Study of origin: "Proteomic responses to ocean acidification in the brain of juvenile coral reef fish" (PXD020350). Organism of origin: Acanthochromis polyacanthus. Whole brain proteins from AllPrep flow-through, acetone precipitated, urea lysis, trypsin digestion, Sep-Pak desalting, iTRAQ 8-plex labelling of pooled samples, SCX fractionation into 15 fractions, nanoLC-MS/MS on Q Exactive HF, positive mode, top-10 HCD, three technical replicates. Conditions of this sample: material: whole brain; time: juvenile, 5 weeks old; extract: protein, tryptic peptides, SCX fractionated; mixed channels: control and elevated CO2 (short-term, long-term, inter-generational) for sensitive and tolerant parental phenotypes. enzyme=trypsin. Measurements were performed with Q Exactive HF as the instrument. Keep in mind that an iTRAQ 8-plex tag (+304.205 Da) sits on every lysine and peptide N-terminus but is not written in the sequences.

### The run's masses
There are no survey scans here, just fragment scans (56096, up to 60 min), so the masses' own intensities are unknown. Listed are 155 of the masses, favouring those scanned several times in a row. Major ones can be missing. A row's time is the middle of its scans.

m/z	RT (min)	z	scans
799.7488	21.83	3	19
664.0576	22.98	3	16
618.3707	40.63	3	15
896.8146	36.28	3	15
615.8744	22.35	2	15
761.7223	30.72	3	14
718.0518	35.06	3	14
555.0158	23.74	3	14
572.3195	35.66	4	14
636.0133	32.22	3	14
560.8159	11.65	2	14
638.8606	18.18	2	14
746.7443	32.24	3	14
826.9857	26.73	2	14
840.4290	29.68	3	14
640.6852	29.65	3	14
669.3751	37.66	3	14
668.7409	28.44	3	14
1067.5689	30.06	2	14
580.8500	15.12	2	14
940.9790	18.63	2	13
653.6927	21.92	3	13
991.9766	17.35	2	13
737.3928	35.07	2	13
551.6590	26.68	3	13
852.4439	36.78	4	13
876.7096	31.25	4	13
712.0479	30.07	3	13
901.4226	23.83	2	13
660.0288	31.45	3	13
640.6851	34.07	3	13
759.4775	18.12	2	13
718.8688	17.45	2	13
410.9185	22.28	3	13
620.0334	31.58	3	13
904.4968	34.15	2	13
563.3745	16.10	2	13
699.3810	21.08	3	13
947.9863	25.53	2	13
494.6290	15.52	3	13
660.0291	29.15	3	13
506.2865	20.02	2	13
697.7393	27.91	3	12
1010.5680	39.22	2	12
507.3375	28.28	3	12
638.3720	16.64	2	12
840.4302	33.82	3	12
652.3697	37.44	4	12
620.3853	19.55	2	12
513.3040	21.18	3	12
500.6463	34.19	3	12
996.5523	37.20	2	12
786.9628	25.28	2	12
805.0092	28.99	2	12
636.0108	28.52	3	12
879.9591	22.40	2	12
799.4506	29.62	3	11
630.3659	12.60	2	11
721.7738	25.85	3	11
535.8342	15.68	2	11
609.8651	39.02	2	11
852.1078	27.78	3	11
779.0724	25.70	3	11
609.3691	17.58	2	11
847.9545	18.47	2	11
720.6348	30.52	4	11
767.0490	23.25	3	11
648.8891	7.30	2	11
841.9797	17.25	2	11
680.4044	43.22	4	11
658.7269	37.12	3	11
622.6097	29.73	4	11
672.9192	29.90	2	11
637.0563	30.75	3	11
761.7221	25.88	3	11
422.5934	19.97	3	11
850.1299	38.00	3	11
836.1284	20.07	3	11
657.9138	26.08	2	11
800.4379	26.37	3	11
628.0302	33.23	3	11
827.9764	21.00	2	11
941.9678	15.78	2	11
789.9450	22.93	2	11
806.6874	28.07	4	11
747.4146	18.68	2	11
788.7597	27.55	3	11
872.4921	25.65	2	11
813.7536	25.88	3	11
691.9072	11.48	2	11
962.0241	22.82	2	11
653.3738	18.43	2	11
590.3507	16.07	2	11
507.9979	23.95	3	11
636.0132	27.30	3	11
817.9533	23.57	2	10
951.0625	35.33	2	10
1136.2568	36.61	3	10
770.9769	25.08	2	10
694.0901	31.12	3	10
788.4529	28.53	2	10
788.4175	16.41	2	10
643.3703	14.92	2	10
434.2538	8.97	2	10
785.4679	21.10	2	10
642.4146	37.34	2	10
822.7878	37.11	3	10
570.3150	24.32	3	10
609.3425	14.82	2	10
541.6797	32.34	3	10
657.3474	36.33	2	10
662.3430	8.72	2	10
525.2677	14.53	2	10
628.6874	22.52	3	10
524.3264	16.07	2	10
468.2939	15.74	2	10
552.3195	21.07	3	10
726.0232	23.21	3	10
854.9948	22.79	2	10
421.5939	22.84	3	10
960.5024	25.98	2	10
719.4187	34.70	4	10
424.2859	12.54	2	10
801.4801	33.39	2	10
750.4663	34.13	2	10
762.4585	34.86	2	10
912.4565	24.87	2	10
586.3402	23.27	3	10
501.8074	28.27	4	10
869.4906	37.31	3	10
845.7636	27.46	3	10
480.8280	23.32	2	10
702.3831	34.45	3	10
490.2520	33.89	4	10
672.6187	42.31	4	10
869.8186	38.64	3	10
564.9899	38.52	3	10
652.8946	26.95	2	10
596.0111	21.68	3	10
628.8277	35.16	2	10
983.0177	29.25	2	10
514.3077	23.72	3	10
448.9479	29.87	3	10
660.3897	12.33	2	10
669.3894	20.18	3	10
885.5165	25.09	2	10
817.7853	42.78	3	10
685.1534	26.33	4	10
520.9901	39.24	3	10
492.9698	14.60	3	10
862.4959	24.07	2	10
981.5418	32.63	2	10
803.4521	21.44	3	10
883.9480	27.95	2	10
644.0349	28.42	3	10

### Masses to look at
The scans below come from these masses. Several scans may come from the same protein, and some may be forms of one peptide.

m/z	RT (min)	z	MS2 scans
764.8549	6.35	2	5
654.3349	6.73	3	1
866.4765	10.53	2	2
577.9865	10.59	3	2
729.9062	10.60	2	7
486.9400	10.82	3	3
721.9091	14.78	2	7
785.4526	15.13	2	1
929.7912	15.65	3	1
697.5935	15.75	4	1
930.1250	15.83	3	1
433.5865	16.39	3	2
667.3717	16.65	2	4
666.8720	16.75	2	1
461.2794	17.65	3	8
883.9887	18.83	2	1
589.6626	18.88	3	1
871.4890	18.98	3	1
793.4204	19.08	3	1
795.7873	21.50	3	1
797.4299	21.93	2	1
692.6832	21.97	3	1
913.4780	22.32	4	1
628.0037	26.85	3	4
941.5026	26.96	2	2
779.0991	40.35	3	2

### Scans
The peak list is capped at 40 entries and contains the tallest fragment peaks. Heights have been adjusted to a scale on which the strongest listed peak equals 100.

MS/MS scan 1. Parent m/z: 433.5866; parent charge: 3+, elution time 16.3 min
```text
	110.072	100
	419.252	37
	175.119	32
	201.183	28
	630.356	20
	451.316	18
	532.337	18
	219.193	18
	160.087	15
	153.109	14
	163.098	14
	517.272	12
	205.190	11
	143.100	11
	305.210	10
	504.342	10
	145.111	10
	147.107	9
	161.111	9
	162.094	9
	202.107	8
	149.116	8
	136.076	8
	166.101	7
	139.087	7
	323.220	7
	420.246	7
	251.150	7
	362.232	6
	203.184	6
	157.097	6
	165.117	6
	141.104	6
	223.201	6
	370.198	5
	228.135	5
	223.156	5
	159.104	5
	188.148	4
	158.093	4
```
Proposed sequence: NLHLNLDR
Chance of being right: 0.99
Other possibilities: none found
Fragment ions: 110.072 -> H immonium | 419.252 -> b1 | 175.119 -> y1 | 630.356 -> y5 | 532.337 -> b2 | 517.272 -> y4 | 305.210 -> cleaved tag | 504.342 -> a2 | 251.150 -> internal LH | 228.135 -> internal LN | 223.156 -> internal LH-CO | 158.093 -> y1-NH3

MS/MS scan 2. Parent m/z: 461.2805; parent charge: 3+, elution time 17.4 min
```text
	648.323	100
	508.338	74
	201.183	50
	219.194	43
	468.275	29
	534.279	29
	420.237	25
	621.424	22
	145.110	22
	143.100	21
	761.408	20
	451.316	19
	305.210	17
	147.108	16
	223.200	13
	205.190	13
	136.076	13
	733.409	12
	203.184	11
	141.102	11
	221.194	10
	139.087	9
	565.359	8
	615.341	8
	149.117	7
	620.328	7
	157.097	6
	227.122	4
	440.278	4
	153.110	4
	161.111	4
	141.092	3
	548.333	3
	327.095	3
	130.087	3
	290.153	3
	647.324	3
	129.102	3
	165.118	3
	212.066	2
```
Proposed sequence: DNNILGK
Chance of being right: 0.50
Other possibilities: DNNLLGK (confidence 0.50)
Fragment ions for the first candidate: 648.323 -> b3 | 508.338 -> y2 | 534.279 -> b2 | 420.237 -> b1 | 621.424 -> y3 | 761.408 -> b4 | 451.316 -> y1 | 305.210 -> cleaved tag | 733.409 -> a4 | 620.328 -> a3

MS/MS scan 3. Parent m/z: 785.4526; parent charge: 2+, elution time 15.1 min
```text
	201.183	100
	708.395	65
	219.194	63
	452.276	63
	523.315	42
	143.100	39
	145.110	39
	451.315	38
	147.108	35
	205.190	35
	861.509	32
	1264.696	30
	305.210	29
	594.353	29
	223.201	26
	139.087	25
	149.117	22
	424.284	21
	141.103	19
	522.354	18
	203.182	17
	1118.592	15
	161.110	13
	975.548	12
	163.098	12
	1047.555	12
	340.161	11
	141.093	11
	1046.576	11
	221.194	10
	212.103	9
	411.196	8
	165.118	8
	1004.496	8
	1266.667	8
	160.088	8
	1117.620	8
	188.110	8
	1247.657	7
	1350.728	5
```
Proposed sequence: FAANPNQAK at M+1
Chance of being right: 0.99
Other possibilities: none found
Fragment ions: 708.395 -> b4 | 452.276 -> b1 | 523.315 -> b2 | 451.315 -> y1 | 861.509 -> y5 | 305.210 -> cleaved tag | 594.353 -> b3 | 424.284 -> a1 | 522.354 -> y2 | 1118.592 -> b8 | 975.548 -> y6 | 1047.555 -> b7 | 340.161 -> internal PNQ | 1046.576 -> y7 | 411.196 -> internal PNQA | 1117.620 -> y8

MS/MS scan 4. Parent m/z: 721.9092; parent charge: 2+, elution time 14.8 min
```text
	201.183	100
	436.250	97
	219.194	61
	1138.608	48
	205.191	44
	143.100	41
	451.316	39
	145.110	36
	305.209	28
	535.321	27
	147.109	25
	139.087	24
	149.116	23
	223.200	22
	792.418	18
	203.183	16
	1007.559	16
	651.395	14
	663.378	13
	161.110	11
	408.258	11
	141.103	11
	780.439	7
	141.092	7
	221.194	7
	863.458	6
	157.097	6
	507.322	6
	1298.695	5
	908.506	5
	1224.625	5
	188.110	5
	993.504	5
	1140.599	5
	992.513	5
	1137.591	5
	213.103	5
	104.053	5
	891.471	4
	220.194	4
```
Proposed sequence: MVQEAEK
Chance of being right: 0.99
Other possibilities: none found
Fragment ions: 436.250 -> b1 | 451.316 -> y1 | 305.209 -> cleaved tag | 535.321 -> b2 | 792.418 -> b4 | 1007.559 -> y6 | 651.395 -> y3 | 663.378 -> b3 | 408.258 -> a1 | 780.439 -> y4 | 863.458 -> b5 | 507.322 -> a2 | 908.506 -> y5 | 104.053 -> M immonium | 891.471 -> y5-NH3

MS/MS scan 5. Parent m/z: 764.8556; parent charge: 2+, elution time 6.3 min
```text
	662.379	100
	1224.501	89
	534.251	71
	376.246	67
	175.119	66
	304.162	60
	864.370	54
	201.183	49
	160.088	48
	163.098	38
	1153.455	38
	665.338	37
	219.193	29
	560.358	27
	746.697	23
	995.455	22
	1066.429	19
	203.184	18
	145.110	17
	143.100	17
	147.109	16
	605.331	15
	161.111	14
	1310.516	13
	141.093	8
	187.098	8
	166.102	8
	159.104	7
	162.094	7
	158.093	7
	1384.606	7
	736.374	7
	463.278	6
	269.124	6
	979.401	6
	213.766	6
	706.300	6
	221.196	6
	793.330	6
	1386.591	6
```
Proposed sequence: ASSDASGDTEER
Chance of being right: 0.99
Other possibilities: none found
Fragment ions: 534.251 -> y4 | 376.246 -> b1 | 175.119 -> y1 | 304.162 -> y2 | 864.370 -> y8 | 1153.455 -> y11 | 665.338 -> b4 | 995.455 -> b8 | 1066.429 -> y10 | 158.093 -> y1-NH3 | 736.374 -> b5 | 463.278 -> b2 | 979.401 -> y9 | 706.300 -> y6 | 793.330 -> y7

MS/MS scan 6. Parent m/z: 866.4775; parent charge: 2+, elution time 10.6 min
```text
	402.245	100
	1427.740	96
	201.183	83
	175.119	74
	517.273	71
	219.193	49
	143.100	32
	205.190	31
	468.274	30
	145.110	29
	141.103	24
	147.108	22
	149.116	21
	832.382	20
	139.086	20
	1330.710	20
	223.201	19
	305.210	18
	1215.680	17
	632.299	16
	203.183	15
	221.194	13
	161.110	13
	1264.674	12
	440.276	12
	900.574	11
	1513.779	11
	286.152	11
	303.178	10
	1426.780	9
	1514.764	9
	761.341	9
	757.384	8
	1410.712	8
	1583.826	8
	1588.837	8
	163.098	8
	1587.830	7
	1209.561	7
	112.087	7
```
Proposed sequence: YKAEDDVQR
Chance of being right: 0.99
Other possibilities: none found
Fragment ions: 402.245 -> y3 | 175.119 -> y1 | 517.273 -> y4 | 468.274 -> b1 | 832.382 -> y7 | 1330.710 -> b6 | 305.210 -> cleaved tag | 1215.680 -> b5 | 632.299 -> y5 | 1264.674 -> y8 | 440.276 -> a1 | 900.574 -> b2 | 286.152 -> y2-NH3 | 303.178 -> y2 | 761.341 -> y6 | 112.087 -> R-NH3 immonium

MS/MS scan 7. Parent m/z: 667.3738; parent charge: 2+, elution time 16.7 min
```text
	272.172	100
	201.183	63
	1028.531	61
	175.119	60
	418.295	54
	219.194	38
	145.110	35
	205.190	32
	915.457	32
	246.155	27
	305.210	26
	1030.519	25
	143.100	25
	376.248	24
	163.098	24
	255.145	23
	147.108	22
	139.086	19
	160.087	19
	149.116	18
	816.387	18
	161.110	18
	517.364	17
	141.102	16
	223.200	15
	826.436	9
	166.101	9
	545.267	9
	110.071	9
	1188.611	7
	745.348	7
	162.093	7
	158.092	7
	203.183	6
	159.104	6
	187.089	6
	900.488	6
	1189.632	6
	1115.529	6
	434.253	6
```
Proposed sequence: LVAAEGSEPR at M+1
Chance of being right: 0.99
Other possibilities: none found
Fragment ions: 272.172 -> y2 | 175.119 -> y1 | 418.295 -> b1 | 915.457 -> y9 | 255.145 -> y2-NH3 | 816.387 -> y8 | 517.364 -> b2 | 545.267 -> y5 | 745.348 -> y7 | 158.092 -> y1-NH3

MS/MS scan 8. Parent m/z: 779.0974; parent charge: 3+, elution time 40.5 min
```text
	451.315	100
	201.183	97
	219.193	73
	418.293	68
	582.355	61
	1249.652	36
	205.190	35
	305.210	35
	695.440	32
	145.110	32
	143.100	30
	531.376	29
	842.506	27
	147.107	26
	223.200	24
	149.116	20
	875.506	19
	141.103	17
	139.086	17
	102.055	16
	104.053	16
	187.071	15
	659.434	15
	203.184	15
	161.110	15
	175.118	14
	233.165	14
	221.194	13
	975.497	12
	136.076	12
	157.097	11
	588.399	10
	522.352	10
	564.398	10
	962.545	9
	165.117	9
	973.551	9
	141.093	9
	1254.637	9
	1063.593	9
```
Proposed sequence: IIGATDSTGELMFLMK
Chance of being right: 0.99
Other possibilities: none found
Fragment ions: 451.315 -> y1 | 418.293 -> b1 | 582.355 -> y2 | 1249.652 -> b10 | 305.210 -> cleaved tag | 695.440 -> y3 | 531.376 -> b2 | 842.506 -> y4 | 875.506 -> b6 | 102.055 -> E immonium | 104.053 -> M immonium | 187.071 -> internal GE | 659.434 -> b4 | 588.399 -> b3 | 962.545 -> b7 | 973.551 -> y5 | 1063.593 -> b8

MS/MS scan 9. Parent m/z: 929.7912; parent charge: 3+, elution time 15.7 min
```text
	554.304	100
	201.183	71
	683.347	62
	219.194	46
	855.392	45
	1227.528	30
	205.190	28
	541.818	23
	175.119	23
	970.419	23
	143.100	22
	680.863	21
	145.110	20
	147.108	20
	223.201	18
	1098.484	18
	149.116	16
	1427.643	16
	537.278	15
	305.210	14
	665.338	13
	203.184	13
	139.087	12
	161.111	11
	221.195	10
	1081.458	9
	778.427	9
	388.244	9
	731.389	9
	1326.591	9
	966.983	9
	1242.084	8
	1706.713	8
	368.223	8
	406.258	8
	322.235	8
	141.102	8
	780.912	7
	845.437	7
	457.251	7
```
Proposed sequence: TKEDYDTVEQDGDEPGPQR
Chance of being right: 0.99
Other possibilities: none found
Fragment ions: 554.304 -> y5 | 683.347 -> y6 | 855.392 -> y8 | 1227.528 -> y11 | 541.818 -> b4^2 | 175.119 -> y1 | 970.419 -> y9 | 680.863 -> b6^2 | 1098.484 -> y10 | 1427.643 -> y13 | 537.278 -> y5-NH3 | 305.210 -> cleaved tag | 665.338 -> y6-H2O | 1081.458 -> y10-NH3 | 731.389 -> b7^2 | 1326.591 -> y12 | 966.983 -> b11^2 | 406.258 -> b1 | 780.912 -> b8^2 | 845.437 -> b9^2 | 457.251 -> y4

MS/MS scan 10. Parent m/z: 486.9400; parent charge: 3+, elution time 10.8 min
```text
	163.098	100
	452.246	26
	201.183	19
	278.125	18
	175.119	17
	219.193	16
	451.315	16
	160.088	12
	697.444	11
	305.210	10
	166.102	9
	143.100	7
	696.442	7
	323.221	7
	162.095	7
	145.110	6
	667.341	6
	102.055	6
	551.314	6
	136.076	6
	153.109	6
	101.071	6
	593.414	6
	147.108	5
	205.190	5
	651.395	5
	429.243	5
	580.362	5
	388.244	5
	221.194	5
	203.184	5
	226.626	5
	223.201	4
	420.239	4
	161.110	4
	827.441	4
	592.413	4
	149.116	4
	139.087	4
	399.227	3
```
Against scan 4, the neutral mass is about 15.99 Da heavier. Recurring here: that scan's y1 and y3. Shifted by that mass: that scan's b1 to 452.246, b2 to 551.314.
Proposed sequence: M(ox)VQEAEK
Chance of being right: 0.90
Other possibilities: none found
Fragment ions: 452.246 -> b1 | 451.315 -> y1 | 305.210 -> cleaved tag | 102.055 -> E immonium | 551.314 -> b2 | 101.071 -> Q immonium | 651.395 -> y3 | 580.362 -> y2

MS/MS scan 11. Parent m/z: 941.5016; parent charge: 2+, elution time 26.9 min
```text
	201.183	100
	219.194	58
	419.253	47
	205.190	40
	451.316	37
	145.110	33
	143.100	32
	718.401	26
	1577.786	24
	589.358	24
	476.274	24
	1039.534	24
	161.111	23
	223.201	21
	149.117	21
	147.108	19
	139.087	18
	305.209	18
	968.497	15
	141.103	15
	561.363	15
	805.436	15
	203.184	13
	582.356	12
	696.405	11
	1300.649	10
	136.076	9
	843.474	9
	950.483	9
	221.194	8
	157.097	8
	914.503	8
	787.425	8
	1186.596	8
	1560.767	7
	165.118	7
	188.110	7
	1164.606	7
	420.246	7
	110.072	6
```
Proposed sequence: NGLESYAFNMK
Chance of being right: 0.99
Other possibilities: none found
Fragment ions: 419.253 -> b1 | 451.316 -> y1 | 718.401 -> b4 | 589.358 -> b3 | 476.274 -> b2 | 1039.534 -> b7 | 305.209 -> cleaved tag | 968.497 -> b6 | 561.363 -> a3 | 805.436 -> b5 | 582.356 -> y2 | 696.405 -> y3 | 1300.649 -> b9 | 136.076 -> Y immonium | 843.474 -> y4 | 950.483 -> b6-H2O | 914.503 -> y5 | 787.425 -> b5-H2O | 1186.596 -> b8 | 1164.606 -> y7

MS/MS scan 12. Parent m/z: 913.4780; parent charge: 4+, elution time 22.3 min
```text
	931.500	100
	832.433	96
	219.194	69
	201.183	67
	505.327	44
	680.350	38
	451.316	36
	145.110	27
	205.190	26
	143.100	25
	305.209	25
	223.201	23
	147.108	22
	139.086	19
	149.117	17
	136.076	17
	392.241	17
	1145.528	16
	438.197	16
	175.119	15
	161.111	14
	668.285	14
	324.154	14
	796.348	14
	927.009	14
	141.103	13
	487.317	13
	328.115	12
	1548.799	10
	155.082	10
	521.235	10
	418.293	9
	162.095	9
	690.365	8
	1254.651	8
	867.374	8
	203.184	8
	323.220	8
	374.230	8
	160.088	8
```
Proposed sequence: SLPDDVPPENTEQAPGLSEDDQQKK at M+1
Chance of being right: 0.75
Other possibilities: SLPDDVPPEN(deam)TEQAPGLSEDDQQKK (confidence 0.10); something else (confidence 0.15)
Fragment ions for the first candidate: 931.500 -> b6 | 832.433 -> b5 | 505.327 -> b2 | 451.316 -> y1 | 305.209 -> cleaved tag | 392.241 -> b1 | 438.197 -> internal PPEN | 668.285 -> internal PPENTE | 324.154 -> internal PPE | 927.009 -> y11^2 | 487.317 -> b2-H2O | 328.115 -> internal PDD | 1254.651 -> b9

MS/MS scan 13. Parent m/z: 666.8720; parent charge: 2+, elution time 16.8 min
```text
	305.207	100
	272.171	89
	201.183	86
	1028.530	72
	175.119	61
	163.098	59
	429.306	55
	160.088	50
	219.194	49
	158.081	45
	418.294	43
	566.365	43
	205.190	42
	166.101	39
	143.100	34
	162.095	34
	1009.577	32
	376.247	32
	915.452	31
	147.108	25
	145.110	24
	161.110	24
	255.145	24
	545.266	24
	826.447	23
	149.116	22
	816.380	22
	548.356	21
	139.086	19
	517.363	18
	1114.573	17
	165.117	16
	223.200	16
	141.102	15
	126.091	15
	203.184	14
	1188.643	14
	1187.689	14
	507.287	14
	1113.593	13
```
Proposed sequence: LVAAEGSEPR
Chance of being right: 0.99
Other possibilities: none found
Fragment ions: 272.171 -> y2 | 175.119 -> y1 | 418.294 -> b1 | 915.452 -> y9 | 255.145 -> y2-NH3 | 545.266 -> y5 | 816.380 -> y8 | 517.363 -> b2

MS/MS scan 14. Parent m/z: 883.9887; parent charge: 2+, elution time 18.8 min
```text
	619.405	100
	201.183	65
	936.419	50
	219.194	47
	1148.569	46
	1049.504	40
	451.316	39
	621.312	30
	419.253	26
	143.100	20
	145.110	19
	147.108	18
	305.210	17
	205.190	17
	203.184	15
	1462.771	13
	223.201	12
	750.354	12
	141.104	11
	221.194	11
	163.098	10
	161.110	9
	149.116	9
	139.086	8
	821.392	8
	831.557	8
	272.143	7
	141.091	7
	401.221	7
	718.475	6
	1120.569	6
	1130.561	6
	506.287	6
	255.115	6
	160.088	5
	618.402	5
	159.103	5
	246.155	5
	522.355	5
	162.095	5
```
Proposed sequence: NSDEADLVPAK
Chance of being right: 0.99
Other possibilities: none found
Fragment ions: 619.405 -> y3 | 936.419 -> b6 | 1148.569 -> b8 | 1049.504 -> b7 | 451.316 -> y1 | 621.312 -> b3 | 419.253 -> b1 | 305.210 -> cleaved tag | 750.354 -> b4 | 821.392 -> b5 | 831.557 -> y5 | 718.475 -> y4 | 1120.569 -> a8 | 1130.561 -> b8-H2O | 506.287 -> b2 | 522.355 -> y2

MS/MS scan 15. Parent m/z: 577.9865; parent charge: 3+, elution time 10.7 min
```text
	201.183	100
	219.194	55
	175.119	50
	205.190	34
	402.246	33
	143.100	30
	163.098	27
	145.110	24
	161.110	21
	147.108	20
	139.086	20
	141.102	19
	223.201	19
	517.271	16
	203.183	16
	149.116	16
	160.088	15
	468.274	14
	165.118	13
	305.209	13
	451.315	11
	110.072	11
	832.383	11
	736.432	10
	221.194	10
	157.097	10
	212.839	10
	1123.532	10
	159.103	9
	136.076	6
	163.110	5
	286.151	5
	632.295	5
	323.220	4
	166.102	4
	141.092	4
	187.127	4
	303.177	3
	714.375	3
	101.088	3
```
The same neutral mass as scan 6, in a different charge state and at about the same time. Recurring here: scan 6's b1, y1, y2, y3, y4, y5 and y7.
Proposed sequence: YKAEDDVQR
Chance of being right: 0.99
Other possibilities: none found
Fragment ions: 175.119 -> y1 | 402.246 -> y3 | 517.271 -> y4 | 468.274 -> b1 | 305.209 -> cleaved tag | 832.383 -> y7 | 136.076 -> Y immonium | 286.151 -> y2-NH3 | 632.295 -> y5 | 303.177 -> y2

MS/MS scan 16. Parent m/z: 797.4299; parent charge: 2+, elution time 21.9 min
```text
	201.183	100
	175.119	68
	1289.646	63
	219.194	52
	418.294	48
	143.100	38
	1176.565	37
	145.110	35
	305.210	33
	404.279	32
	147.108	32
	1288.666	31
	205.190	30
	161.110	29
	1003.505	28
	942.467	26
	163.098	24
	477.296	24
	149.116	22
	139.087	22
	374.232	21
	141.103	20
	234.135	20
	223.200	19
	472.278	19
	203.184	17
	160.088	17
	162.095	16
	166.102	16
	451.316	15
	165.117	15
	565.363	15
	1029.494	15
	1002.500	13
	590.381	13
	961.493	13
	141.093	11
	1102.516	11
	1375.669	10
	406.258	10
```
Proposed sequence: LFSPGEEQQVR
Chance of being right: 0.90
Other possibilities: none found
Fragment ions: 175.119 -> y1 | 418.294 -> b1 | 1176.565 -> y10 | 305.210 -> cleaved tag | 942.467 -> y8 | 565.363 -> b2 | 1029.494 -> y9

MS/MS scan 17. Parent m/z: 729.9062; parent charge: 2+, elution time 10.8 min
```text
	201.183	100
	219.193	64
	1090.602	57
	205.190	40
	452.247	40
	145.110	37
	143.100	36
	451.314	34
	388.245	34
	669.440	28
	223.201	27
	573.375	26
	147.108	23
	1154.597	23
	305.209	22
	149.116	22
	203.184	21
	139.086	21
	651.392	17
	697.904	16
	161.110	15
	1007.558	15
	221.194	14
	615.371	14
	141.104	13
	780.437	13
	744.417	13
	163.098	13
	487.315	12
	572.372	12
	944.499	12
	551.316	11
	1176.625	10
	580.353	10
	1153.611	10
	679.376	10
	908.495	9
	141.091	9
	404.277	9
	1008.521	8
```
Same neutral mass as scan 10, in a different charge state and at about the same time. Shared peaks include that scan's b1, b2, y1, y2 and y3.
Proposed sequence: M(ox)VQEAEK
Chance of being right: 0.99
Other possibilities: none found
Fragment ions: 452.247 -> b1 | 451.314 -> y1 | 305.209 -> cleaved tag | 651.392 -> y3 | 697.904 -> prec-CH4SO^2 | 1007.558 -> y6 | 615.371 -> b3-CH4SO | 780.437 -> y4 | 744.417 -> b4-CH4SO | 487.315 -> b2-CH4SO | 944.499 -> b6-CH4SO | 551.316 -> b2 | 580.353 -> y2 | 679.376 -> b3 | 908.495 -> y5

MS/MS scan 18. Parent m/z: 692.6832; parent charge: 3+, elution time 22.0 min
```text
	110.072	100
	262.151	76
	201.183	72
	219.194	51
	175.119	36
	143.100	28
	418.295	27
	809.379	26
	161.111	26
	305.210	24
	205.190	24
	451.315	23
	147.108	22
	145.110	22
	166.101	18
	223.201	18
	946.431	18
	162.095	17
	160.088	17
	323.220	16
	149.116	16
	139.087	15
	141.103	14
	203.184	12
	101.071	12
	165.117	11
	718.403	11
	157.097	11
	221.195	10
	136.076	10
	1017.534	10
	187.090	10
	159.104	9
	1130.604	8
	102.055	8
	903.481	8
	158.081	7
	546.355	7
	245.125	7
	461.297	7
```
Proposed sequence: LQGDANNLHGFEVDSR
Chance of being right: 0.99
Other possibilities: none found
Fragment ions: 110.072 -> H immonium | 262.151 -> y2 | 175.119 -> y1 | 418.295 -> b1 | 809.379 -> y7 | 305.210 -> cleaved tag | 946.431 -> y8 | 101.071 -> Q immonium | 718.403 -> b4 | 1017.534 -> b7 | 1130.604 -> b8 | 102.055 -> E immonium | 903.481 -> b6 | 546.355 -> b2 | 245.125 -> y2-NH3

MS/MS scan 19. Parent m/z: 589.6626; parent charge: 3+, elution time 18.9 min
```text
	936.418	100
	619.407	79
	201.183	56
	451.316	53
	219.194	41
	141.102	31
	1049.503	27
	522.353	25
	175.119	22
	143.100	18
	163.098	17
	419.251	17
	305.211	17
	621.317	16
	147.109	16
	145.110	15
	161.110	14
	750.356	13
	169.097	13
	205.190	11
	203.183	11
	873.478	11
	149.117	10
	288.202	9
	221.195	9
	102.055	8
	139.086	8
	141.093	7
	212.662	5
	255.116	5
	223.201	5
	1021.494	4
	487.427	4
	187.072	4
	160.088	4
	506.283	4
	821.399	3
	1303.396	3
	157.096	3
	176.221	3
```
The same neutral mass as scan 14, in a different charge state and at about the same time. Shared peaks include that scan's b3, b4, b5, b6, b7, y1, y2 and y3.
Proposed sequence: NSDEADLVPAK
Chance of being right: 0.99
Other possibilities: none found
Fragment ions: 936.418 -> b6 | 619.407 -> y3 | 451.316 -> y1 | 141.102 -> internal PA-CO | 1049.503 -> b7 | 522.353 -> y2 | 419.251 -> b1 | 305.211 -> cleaved tag | 621.317 -> b3 | 750.356 -> b4 | 169.097 -> internal PA | 102.055 -> E immonium | 187.072 -> internal AD | 506.283 -> b2 | 821.399 -> b5

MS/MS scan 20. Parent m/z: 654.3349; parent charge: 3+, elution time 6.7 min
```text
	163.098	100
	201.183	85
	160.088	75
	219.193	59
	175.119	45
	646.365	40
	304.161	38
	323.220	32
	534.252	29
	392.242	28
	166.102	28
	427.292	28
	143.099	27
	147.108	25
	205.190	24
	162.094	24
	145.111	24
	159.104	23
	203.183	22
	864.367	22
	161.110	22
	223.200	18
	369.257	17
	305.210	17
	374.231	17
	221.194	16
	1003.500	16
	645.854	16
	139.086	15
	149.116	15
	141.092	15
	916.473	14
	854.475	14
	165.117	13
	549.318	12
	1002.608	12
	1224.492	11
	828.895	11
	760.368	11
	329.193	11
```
Against scan 5, the neutral mass is about 432.29 Da heavier. Recurring here: that scan's y1, y2, y4 and y8.
Proposed sequence: KASSDASGDTEER
Chance of being right: 0.90
Other possibilities: none found
Fragment ions: 175.119 -> y1 | 304.161 -> y2 | 534.252 -> y4 | 864.367 -> y8 | 369.257 -> b1^2 | 305.210 -> cleaved tag | 549.318 -> b5^2 | 1224.492 -> y12

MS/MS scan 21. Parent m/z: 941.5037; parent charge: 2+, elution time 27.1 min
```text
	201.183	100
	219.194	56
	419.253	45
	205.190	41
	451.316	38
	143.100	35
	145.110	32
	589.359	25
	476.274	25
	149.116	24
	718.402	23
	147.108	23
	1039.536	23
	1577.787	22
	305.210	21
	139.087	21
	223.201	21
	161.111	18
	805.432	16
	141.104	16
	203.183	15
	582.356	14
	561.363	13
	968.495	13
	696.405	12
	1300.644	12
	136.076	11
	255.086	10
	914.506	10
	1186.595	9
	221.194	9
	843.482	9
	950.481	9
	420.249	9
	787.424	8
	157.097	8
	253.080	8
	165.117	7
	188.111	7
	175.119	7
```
The same precursor as scan 11 and at about the same time. Shared peaks include scan 11's b6, b7, b8, b9, y1, y2, y3 and y5.
Proposed sequence: NGLESYAFNMK
Chance of being right: 0.99
Other possibilities: none found
Fragment ions: 419.253 -> b1 | 451.316 -> y1 | 589.359 -> b3 | 476.274 -> b2 | 718.402 -> b4 | 1039.536 -> b7 | 305.210 -> cleaved tag | 805.432 -> b5 | 582.356 -> y2 | 561.363 -> a3 | 968.495 -> b6 | 696.405 -> y3 | 1300.644 -> b9 | 136.076 -> Y immonium | 914.506 -> y5 | 1186.595 -> b8 | 950.481 -> b6-H2O | 787.424 -> b5-H2O

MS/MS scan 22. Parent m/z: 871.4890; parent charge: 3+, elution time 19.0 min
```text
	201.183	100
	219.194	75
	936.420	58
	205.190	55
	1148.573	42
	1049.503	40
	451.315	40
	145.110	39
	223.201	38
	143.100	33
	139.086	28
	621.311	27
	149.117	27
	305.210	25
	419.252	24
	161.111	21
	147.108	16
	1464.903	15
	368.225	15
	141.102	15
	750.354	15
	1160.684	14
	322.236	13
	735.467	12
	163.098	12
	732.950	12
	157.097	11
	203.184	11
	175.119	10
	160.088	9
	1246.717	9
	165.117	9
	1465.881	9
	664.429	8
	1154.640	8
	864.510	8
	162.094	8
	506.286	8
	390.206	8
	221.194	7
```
Compared with scan 19, the neutral mass is about 845.48 Da heavier. Recurring here: that scan's b1, b2, b3, b4, b6, b7 and y1. Shifted by that mass: scan 19's y3 to 1464.903 (y8 here).
Proposed sequence: NSDEADLVPAKEANVK
Chance of being right: 0.99
Other possibilities: none found
Fragment ions: 936.420 -> b6 | 1148.573 -> b8 | 1049.503 -> b7 | 451.315 -> y1 | 621.311 -> b3 | 305.210 -> cleaved tag | 419.252 -> b1 | 1464.903 -> y8 | 750.354 -> b4 | 735.467 -> y4 | 732.950 -> y8^2 | 664.429 -> y3 | 864.510 -> y5 | 506.286 -> b2

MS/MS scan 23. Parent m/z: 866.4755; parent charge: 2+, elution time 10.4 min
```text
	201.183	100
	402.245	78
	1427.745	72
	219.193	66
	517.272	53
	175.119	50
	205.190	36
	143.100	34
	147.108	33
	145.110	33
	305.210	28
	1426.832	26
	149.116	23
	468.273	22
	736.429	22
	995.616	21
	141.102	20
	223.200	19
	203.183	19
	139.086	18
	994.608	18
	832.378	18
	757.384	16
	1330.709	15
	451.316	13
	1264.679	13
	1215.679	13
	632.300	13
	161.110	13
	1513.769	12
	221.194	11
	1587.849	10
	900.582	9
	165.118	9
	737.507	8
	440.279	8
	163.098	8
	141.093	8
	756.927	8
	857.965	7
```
The same neutral mass as scan 15, in a different charge state and at about the same time. Shared peaks include that scan's b1, y1, y3, y4, y5 and y7.
Proposed sequence: YKAEDDVQR
Chance of being right: 0.99
Other possibilities: none found
Fragment ions: 402.245 -> y3 | 517.272 -> y4 | 175.119 -> y1 | 305.210 -> cleaved tag | 468.273 -> b1 | 832.378 -> y7 | 1330.709 -> b6 | 1264.679 -> y8 | 1215.679 -> b5 | 632.300 -> y5 | 900.582 -> b2 | 440.279 -> a1 | 857.965 -> prec-NH3^2

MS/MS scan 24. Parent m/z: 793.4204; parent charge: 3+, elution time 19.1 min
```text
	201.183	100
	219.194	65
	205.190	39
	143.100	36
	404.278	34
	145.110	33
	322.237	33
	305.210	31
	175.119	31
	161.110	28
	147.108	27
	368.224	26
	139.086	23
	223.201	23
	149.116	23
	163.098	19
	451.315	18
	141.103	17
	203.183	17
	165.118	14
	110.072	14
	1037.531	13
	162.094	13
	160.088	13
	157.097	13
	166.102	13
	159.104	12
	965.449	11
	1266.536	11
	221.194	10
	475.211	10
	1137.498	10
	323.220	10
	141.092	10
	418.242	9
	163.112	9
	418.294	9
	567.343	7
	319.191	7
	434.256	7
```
Proposed sequence: VYKIEGDETSTEAATR
Chance of being right: 0.90
Other possibilities: none found
Fragment ions: 404.278 -> b1 | 305.210 -> cleaved tag | 175.119 -> y1 | 965.449 -> y9 | 1266.536 -> y12 | 1137.498 -> y11 | 418.242 -> y4 | 567.343 -> b2

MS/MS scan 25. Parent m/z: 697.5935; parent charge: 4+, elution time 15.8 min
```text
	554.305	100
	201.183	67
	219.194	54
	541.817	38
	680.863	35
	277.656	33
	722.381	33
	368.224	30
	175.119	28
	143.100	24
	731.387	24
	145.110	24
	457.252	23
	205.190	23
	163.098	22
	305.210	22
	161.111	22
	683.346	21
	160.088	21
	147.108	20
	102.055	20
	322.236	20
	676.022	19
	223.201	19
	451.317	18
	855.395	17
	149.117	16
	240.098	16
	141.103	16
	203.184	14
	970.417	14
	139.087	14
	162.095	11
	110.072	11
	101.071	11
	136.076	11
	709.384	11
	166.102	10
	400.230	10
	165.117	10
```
The same neutral mass as scan 9, in a different charge state and at about the same time. Recurring here: scan 9's b6^2, b7^2, y1, y4, y5, y6, y8 and y9.
Proposed sequence: TKEDYDTVEQDGDEPGPQR
Chance of being right: 0.99
Other possibilities: none found
Fragment ions: 554.305 -> y5 | 541.817 -> b4^2 | 680.863 -> b6^2 | 277.656 -> y5^2 | 722.381 -> b7-H2O^2 | 175.119 -> y1 | 731.387 -> b7^2 | 457.252 -> y4 | 305.210 -> cleaved tag | 683.346 -> y6 | 102.055 -> E immonium | 855.395 -> y8 | 970.417 -> y9 | 101.071 -> Q immonium | 136.076 -> Y immonium | 400.230 -> y3

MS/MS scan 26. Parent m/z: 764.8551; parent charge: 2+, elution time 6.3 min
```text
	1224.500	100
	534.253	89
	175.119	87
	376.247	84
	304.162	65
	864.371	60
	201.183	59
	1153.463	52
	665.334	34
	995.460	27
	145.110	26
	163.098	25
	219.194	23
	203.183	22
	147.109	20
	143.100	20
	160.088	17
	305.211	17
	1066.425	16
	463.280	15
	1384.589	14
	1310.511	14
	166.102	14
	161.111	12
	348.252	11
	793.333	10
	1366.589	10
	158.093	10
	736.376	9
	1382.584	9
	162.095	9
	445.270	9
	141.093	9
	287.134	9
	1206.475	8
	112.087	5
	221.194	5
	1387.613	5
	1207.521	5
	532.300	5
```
The same precursor as scan 5 and at about the same time. Shared peaks include scan 5's b8, y1, y2, y4, y7, y8, y10 and y11.
Proposed sequence: ASSDASGDTEER
Chance of being right: 0.99
Other possibilities: none found
Fragment ions: 534.253 -> y4 | 175.119 -> y1 | 376.247 -> b1 | 304.162 -> y2 | 864.371 -> y8 | 1153.463 -> y11 | 995.460 -> b8 | 305.211 -> cleaved tag | 1066.425 -> y10 | 463.280 -> b2 | 348.252 -> a1 | 793.333 -> y7 | 158.093 -> y1-NH3 | 736.376 -> b5 | 445.270 -> b2-H2O | 287.134 -> y2-NH3 | 112.087 -> R-NH3 immonium | 532.300 -> b3-H2O

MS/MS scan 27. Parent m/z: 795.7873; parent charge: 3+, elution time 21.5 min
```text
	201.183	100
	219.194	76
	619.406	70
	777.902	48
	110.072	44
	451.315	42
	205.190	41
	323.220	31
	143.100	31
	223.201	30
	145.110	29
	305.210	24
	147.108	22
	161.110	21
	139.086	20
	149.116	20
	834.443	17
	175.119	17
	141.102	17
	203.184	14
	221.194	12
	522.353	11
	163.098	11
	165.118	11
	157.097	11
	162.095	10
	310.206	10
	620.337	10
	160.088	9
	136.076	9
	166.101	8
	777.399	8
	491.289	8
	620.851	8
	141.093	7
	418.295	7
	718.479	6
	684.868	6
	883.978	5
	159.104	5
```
Against scan 19, this peptide measures about 618.37 Da heavier. The peaks in common include scan 19's y1, y2 and y3.
Proposed sequence: WKNSDEADLVPAK
Chance of being right: 0.99
Other possibilities: none found
Fragment ions: 619.406 -> y3 | 777.902 -> b8^2 | 451.315 -> y1 | 305.210 -> cleaved tag | 834.443 -> b9^2 | 522.353 -> y2 | 310.206 -> y3^2 | 491.289 -> b1 | 718.479 -> y4 | 684.868 -> b6^2 | 883.978 -> b10^2

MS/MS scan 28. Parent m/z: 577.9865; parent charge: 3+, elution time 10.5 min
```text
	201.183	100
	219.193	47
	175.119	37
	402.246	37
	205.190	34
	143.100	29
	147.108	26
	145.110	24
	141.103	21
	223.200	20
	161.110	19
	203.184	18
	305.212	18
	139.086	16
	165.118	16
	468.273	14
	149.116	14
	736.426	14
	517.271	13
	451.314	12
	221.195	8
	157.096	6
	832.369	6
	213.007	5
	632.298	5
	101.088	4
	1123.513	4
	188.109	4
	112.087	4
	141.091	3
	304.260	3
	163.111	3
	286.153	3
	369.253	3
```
Same precursor as scan 15 and at about the same time. The peaks in common include that scan's b1, y1, y3, y4, y5 and y7.
Proposed sequence: YKAEDDVQR
Chance of being right: 0.99
Other possibilities: none found
Fragment ions: 175.119 -> y1 | 402.246 -> y3 | 305.212 -> cleaved tag | 468.273 -> b1 | 517.271 -> y4 | 832.369 -> y7 | 632.298 -> y5 | 112.087 -> R-NH3 immonium | 286.153 -> y2-NH3

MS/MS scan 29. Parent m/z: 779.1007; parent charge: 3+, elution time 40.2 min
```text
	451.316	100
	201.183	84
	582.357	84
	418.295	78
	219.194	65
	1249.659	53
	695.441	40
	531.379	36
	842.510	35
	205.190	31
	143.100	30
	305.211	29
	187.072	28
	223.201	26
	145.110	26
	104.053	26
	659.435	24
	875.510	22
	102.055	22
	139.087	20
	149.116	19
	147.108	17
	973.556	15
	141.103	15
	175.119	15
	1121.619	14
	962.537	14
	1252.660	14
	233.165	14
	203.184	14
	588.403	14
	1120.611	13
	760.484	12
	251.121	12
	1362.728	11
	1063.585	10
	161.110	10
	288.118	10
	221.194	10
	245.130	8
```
Same precursor as scan 8 and at about the same time. The peaks in common include scan 8's b7, b8, b10, y1, y2, y3, y4 and y5.
Proposed sequence: IIGATDSTGELMFLMK
Chance of being right: 0.99
Other possibilities: none found
Fragment ions: 451.316 -> y1 | 582.357 -> y2 | 418.295 -> b1 | 1249.659 -> b10 | 695.441 -> y3 | 531.379 -> b2 | 842.510 -> y4 | 305.211 -> cleaved tag | 187.072 -> internal GE | 104.053 -> M immonium | 659.435 -> b4 | 875.510 -> b6 | 102.055 -> E immonium | 973.556 -> y5 | 1121.619 -> b9 13C | 962.537 -> b7 | 588.403 -> b3 | 1120.611 -> b9 | 760.484 -> b5 | 1362.728 -> b11 | 1063.585 -> b8 | 288.118 -> internal ATD | 245.130 -> internal LM

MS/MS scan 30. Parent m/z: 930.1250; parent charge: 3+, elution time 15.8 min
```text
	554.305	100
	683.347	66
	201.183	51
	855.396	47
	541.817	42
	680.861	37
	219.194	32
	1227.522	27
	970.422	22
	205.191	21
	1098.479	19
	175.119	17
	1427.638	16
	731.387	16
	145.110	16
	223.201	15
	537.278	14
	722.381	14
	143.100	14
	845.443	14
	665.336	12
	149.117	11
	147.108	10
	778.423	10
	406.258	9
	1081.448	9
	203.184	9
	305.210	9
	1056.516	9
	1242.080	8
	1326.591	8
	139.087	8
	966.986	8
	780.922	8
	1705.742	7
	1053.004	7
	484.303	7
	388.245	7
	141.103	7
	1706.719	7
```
Proposed sequence: TKEDYDTVEQDGDEPGPQR at M+1
Chance of being right: 0.99
Other possibilities: none found
Fragment ions: 554.305 -> y5 | 683.347 -> y6 | 855.396 -> y8 | 541.817 -> b4^2 | 680.861 -> b6^2 | 1227.522 -> y11 | 970.422 -> y9 | 1098.479 -> y10 | 175.119 -> y1 | 1427.638 -> y13 | 731.387 -> b7^2 | 537.278 -> y5-NH3 | 722.381 -> b7-H2O^2 | 845.443 -> b9^2 | 665.336 -> y6-H2O | 406.258 -> b1 | 1081.448 -> y10-NH3 | 305.210 -> cleaved tag | 1326.591 -> y12 | 966.986 -> b11^2 | 780.922 -> b8^2 | 1705.742 -> y15 | 1053.004 -> b13^2 | 484.303 -> b3^2

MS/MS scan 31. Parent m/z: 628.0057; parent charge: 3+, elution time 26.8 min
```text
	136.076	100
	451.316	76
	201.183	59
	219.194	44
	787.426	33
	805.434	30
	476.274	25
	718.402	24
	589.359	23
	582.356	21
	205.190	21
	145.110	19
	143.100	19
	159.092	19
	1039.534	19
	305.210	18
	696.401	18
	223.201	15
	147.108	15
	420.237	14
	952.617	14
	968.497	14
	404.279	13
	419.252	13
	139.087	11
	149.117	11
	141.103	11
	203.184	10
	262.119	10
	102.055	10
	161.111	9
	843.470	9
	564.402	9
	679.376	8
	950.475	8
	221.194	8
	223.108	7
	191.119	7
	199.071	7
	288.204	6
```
The same neutral mass as scan 21, in a different charge state and at about the same time. Recurring here: scan 21's b3, b4, b5, b6, b7, y1, y2 and y3.
Proposed sequence: NGLESYAFNMK
Chance of being right: 0.99
Other possibilities: none found
Fragment ions: 136.076 -> Y immonium | 451.316 -> y1 | 787.426 -> b5-H2O | 805.434 -> b5 | 476.274 -> b2 | 718.402 -> b4 | 589.359 -> b3 | 582.356 -> y2 | 1039.534 -> b7 | 305.210 -> cleaved tag | 696.401 -> y3 | 968.497 -> b6 | 419.252 -> b1 | 262.119 -> internal FN | 102.055 -> E immonium | 843.470 -> y4 | 679.376 -> y3-NH3

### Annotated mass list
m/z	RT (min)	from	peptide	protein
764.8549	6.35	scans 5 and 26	ASSDASGDTEER	Chromobox protein homolog 1-like (A0A3Q1EQG4)
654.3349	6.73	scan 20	KASSDASGDTEER	Chromobox protein homolog 1-like (A0A3Q1EQG4)
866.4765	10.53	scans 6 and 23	YKAEDDVQR	Heat shock protein family A (Hsp70) member 8b (A0A3Q1EEF6)
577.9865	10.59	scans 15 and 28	YKAEDDVQR	Heat shock protein family A (Hsp70) member 8b (A0A3Q1EEF6)
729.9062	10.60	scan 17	M(ox)VQEAEK	Heat shock protein family A (Hsp70) member 8b (A0A3Q1EEF6)
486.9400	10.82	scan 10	M(ox)VQEAEK	Heat shock protein family A (Hsp70) member 8b (A0A3Q1EEF6)
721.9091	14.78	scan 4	MVQEAEK	Heat shock protein family A (Hsp70) member 8b (A0A3Q1EEF6)
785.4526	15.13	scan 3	FAANPNQAK at M+1	ELAV-like protein (A0A3Q1FYI1)
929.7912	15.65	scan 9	TKEDYDTVEQDGDEPGPQR	RNA-binding protein 8A (A0A3Q1FLJ7)
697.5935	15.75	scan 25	TKEDYDTVEQDGDEPGPQR	RNA-binding protein 8A (A0A3Q1FLJ7)
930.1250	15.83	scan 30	TKEDYDTVEQDGDEPGPQR at M+1	RNA-binding protein 8A (A0A3Q1FLJ7)
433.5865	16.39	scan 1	NLHLNLDR	RNA-binding protein 8A (A0A3Q1FLJ7)
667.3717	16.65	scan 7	LVAAEGSEPR at M+1	Protein phosphatase 1, regulatory (inhibitor) subunit 2 (A0A3Q1FRB2)
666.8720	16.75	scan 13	LVAAEGSEPR	Protein phosphatase 1, regulatory (inhibitor) subunit 2 (A0A3Q1FRB2)
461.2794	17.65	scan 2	DNNILGK (I or L uncertain)	Heat shock protein family A (Hsp70) member 8b (A0A3Q1EEF6)
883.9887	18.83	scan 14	NSDEADLVPAK	Chromobox protein homolog 1-like (A0A3Q1EQG4)
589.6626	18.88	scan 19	NSDEADLVPAK	Chromobox protein homolog 1-like (A0A3Q1EQG4)
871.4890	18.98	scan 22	NSDEADLVPAKEANVK	Chromobox protein homolog 1-like (A0A3Q1EQG4)
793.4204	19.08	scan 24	VYKIEGDETSTEAATR	DNA-directed RNA polymerases I, II, and III subunit RPABC3 (A0A3Q1FWX9)
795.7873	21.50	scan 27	WKNSDEADLVPAK	Chromobox protein homolog 1-like (A0A3Q1EQG4)
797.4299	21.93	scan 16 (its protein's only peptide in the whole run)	LFSPGEEQQVR	PALM2 and AKAP2 fusion (A0A3Q1FLB8) (rests on one peptide)
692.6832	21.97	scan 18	LQGDANNLHGFEVDSR	DNA-directed RNA polymerases I, II, and III subunit RPABC3 (A0A3Q1FWX9)
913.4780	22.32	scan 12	SLPDDVPPENTEQAPGLSEDDQQKK at M+1 (uncertain)	Protein phosphatase 1, regulatory (inhibitor) subunit 2 (A0A3Q1FRB2)
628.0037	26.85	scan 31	NGLESYAFNMK	Heat shock protein family A (Hsp70) member 8b (A0A3Q1EEF6)
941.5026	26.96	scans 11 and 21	NGLESYAFNMK	Heat shock protein family A (Hsp70) member 8b (A0A3Q1EEF6)
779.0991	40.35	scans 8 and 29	IIGATDSTGELMFLMK	a variant or close relative of Chromobox protein homolog 1-like (A0A3Q1EQG4)

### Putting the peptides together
- Scans 1, 9, 25 and 30: 2 peptides of RNA-binding protein 8A (A0A3Q1FLJ7). These scans cover residues 50-68 and 101-108 of its 175 residues.
- Scans 2, 4, 6, 10, 11, 15, 17, 21, 23, 28 and 31: 4 peptides of Heat shock protein family A (Hsp70) member 8b (A0A3Q1EEF6). These scans cover residues 452-458, 518-533 and 540-550 of its 646 residues.
- Scans 5, 8, 14, 19, 20, 22, 26, 27 and 29: 6 peptides of Chromobox protein homolog 1-like (A0A3Q1EQG4) or of its close relatives.
- Scans 7, 12 and 13: 2 peptides of Protein phosphatase 1, regulatory (inhibitor) subunit 2 (A0A3Q1FRB2). These scans cover residues 22-46 and 109-118 of its 212 residues.
- Scans 18 and 24: 2 peptides of DNA-directed RNA polymerases I, II, and III subunit RPABC3 (A0A3Q1FWX9). These scans cover residues 96-111 and 125-140 of its 150 residues.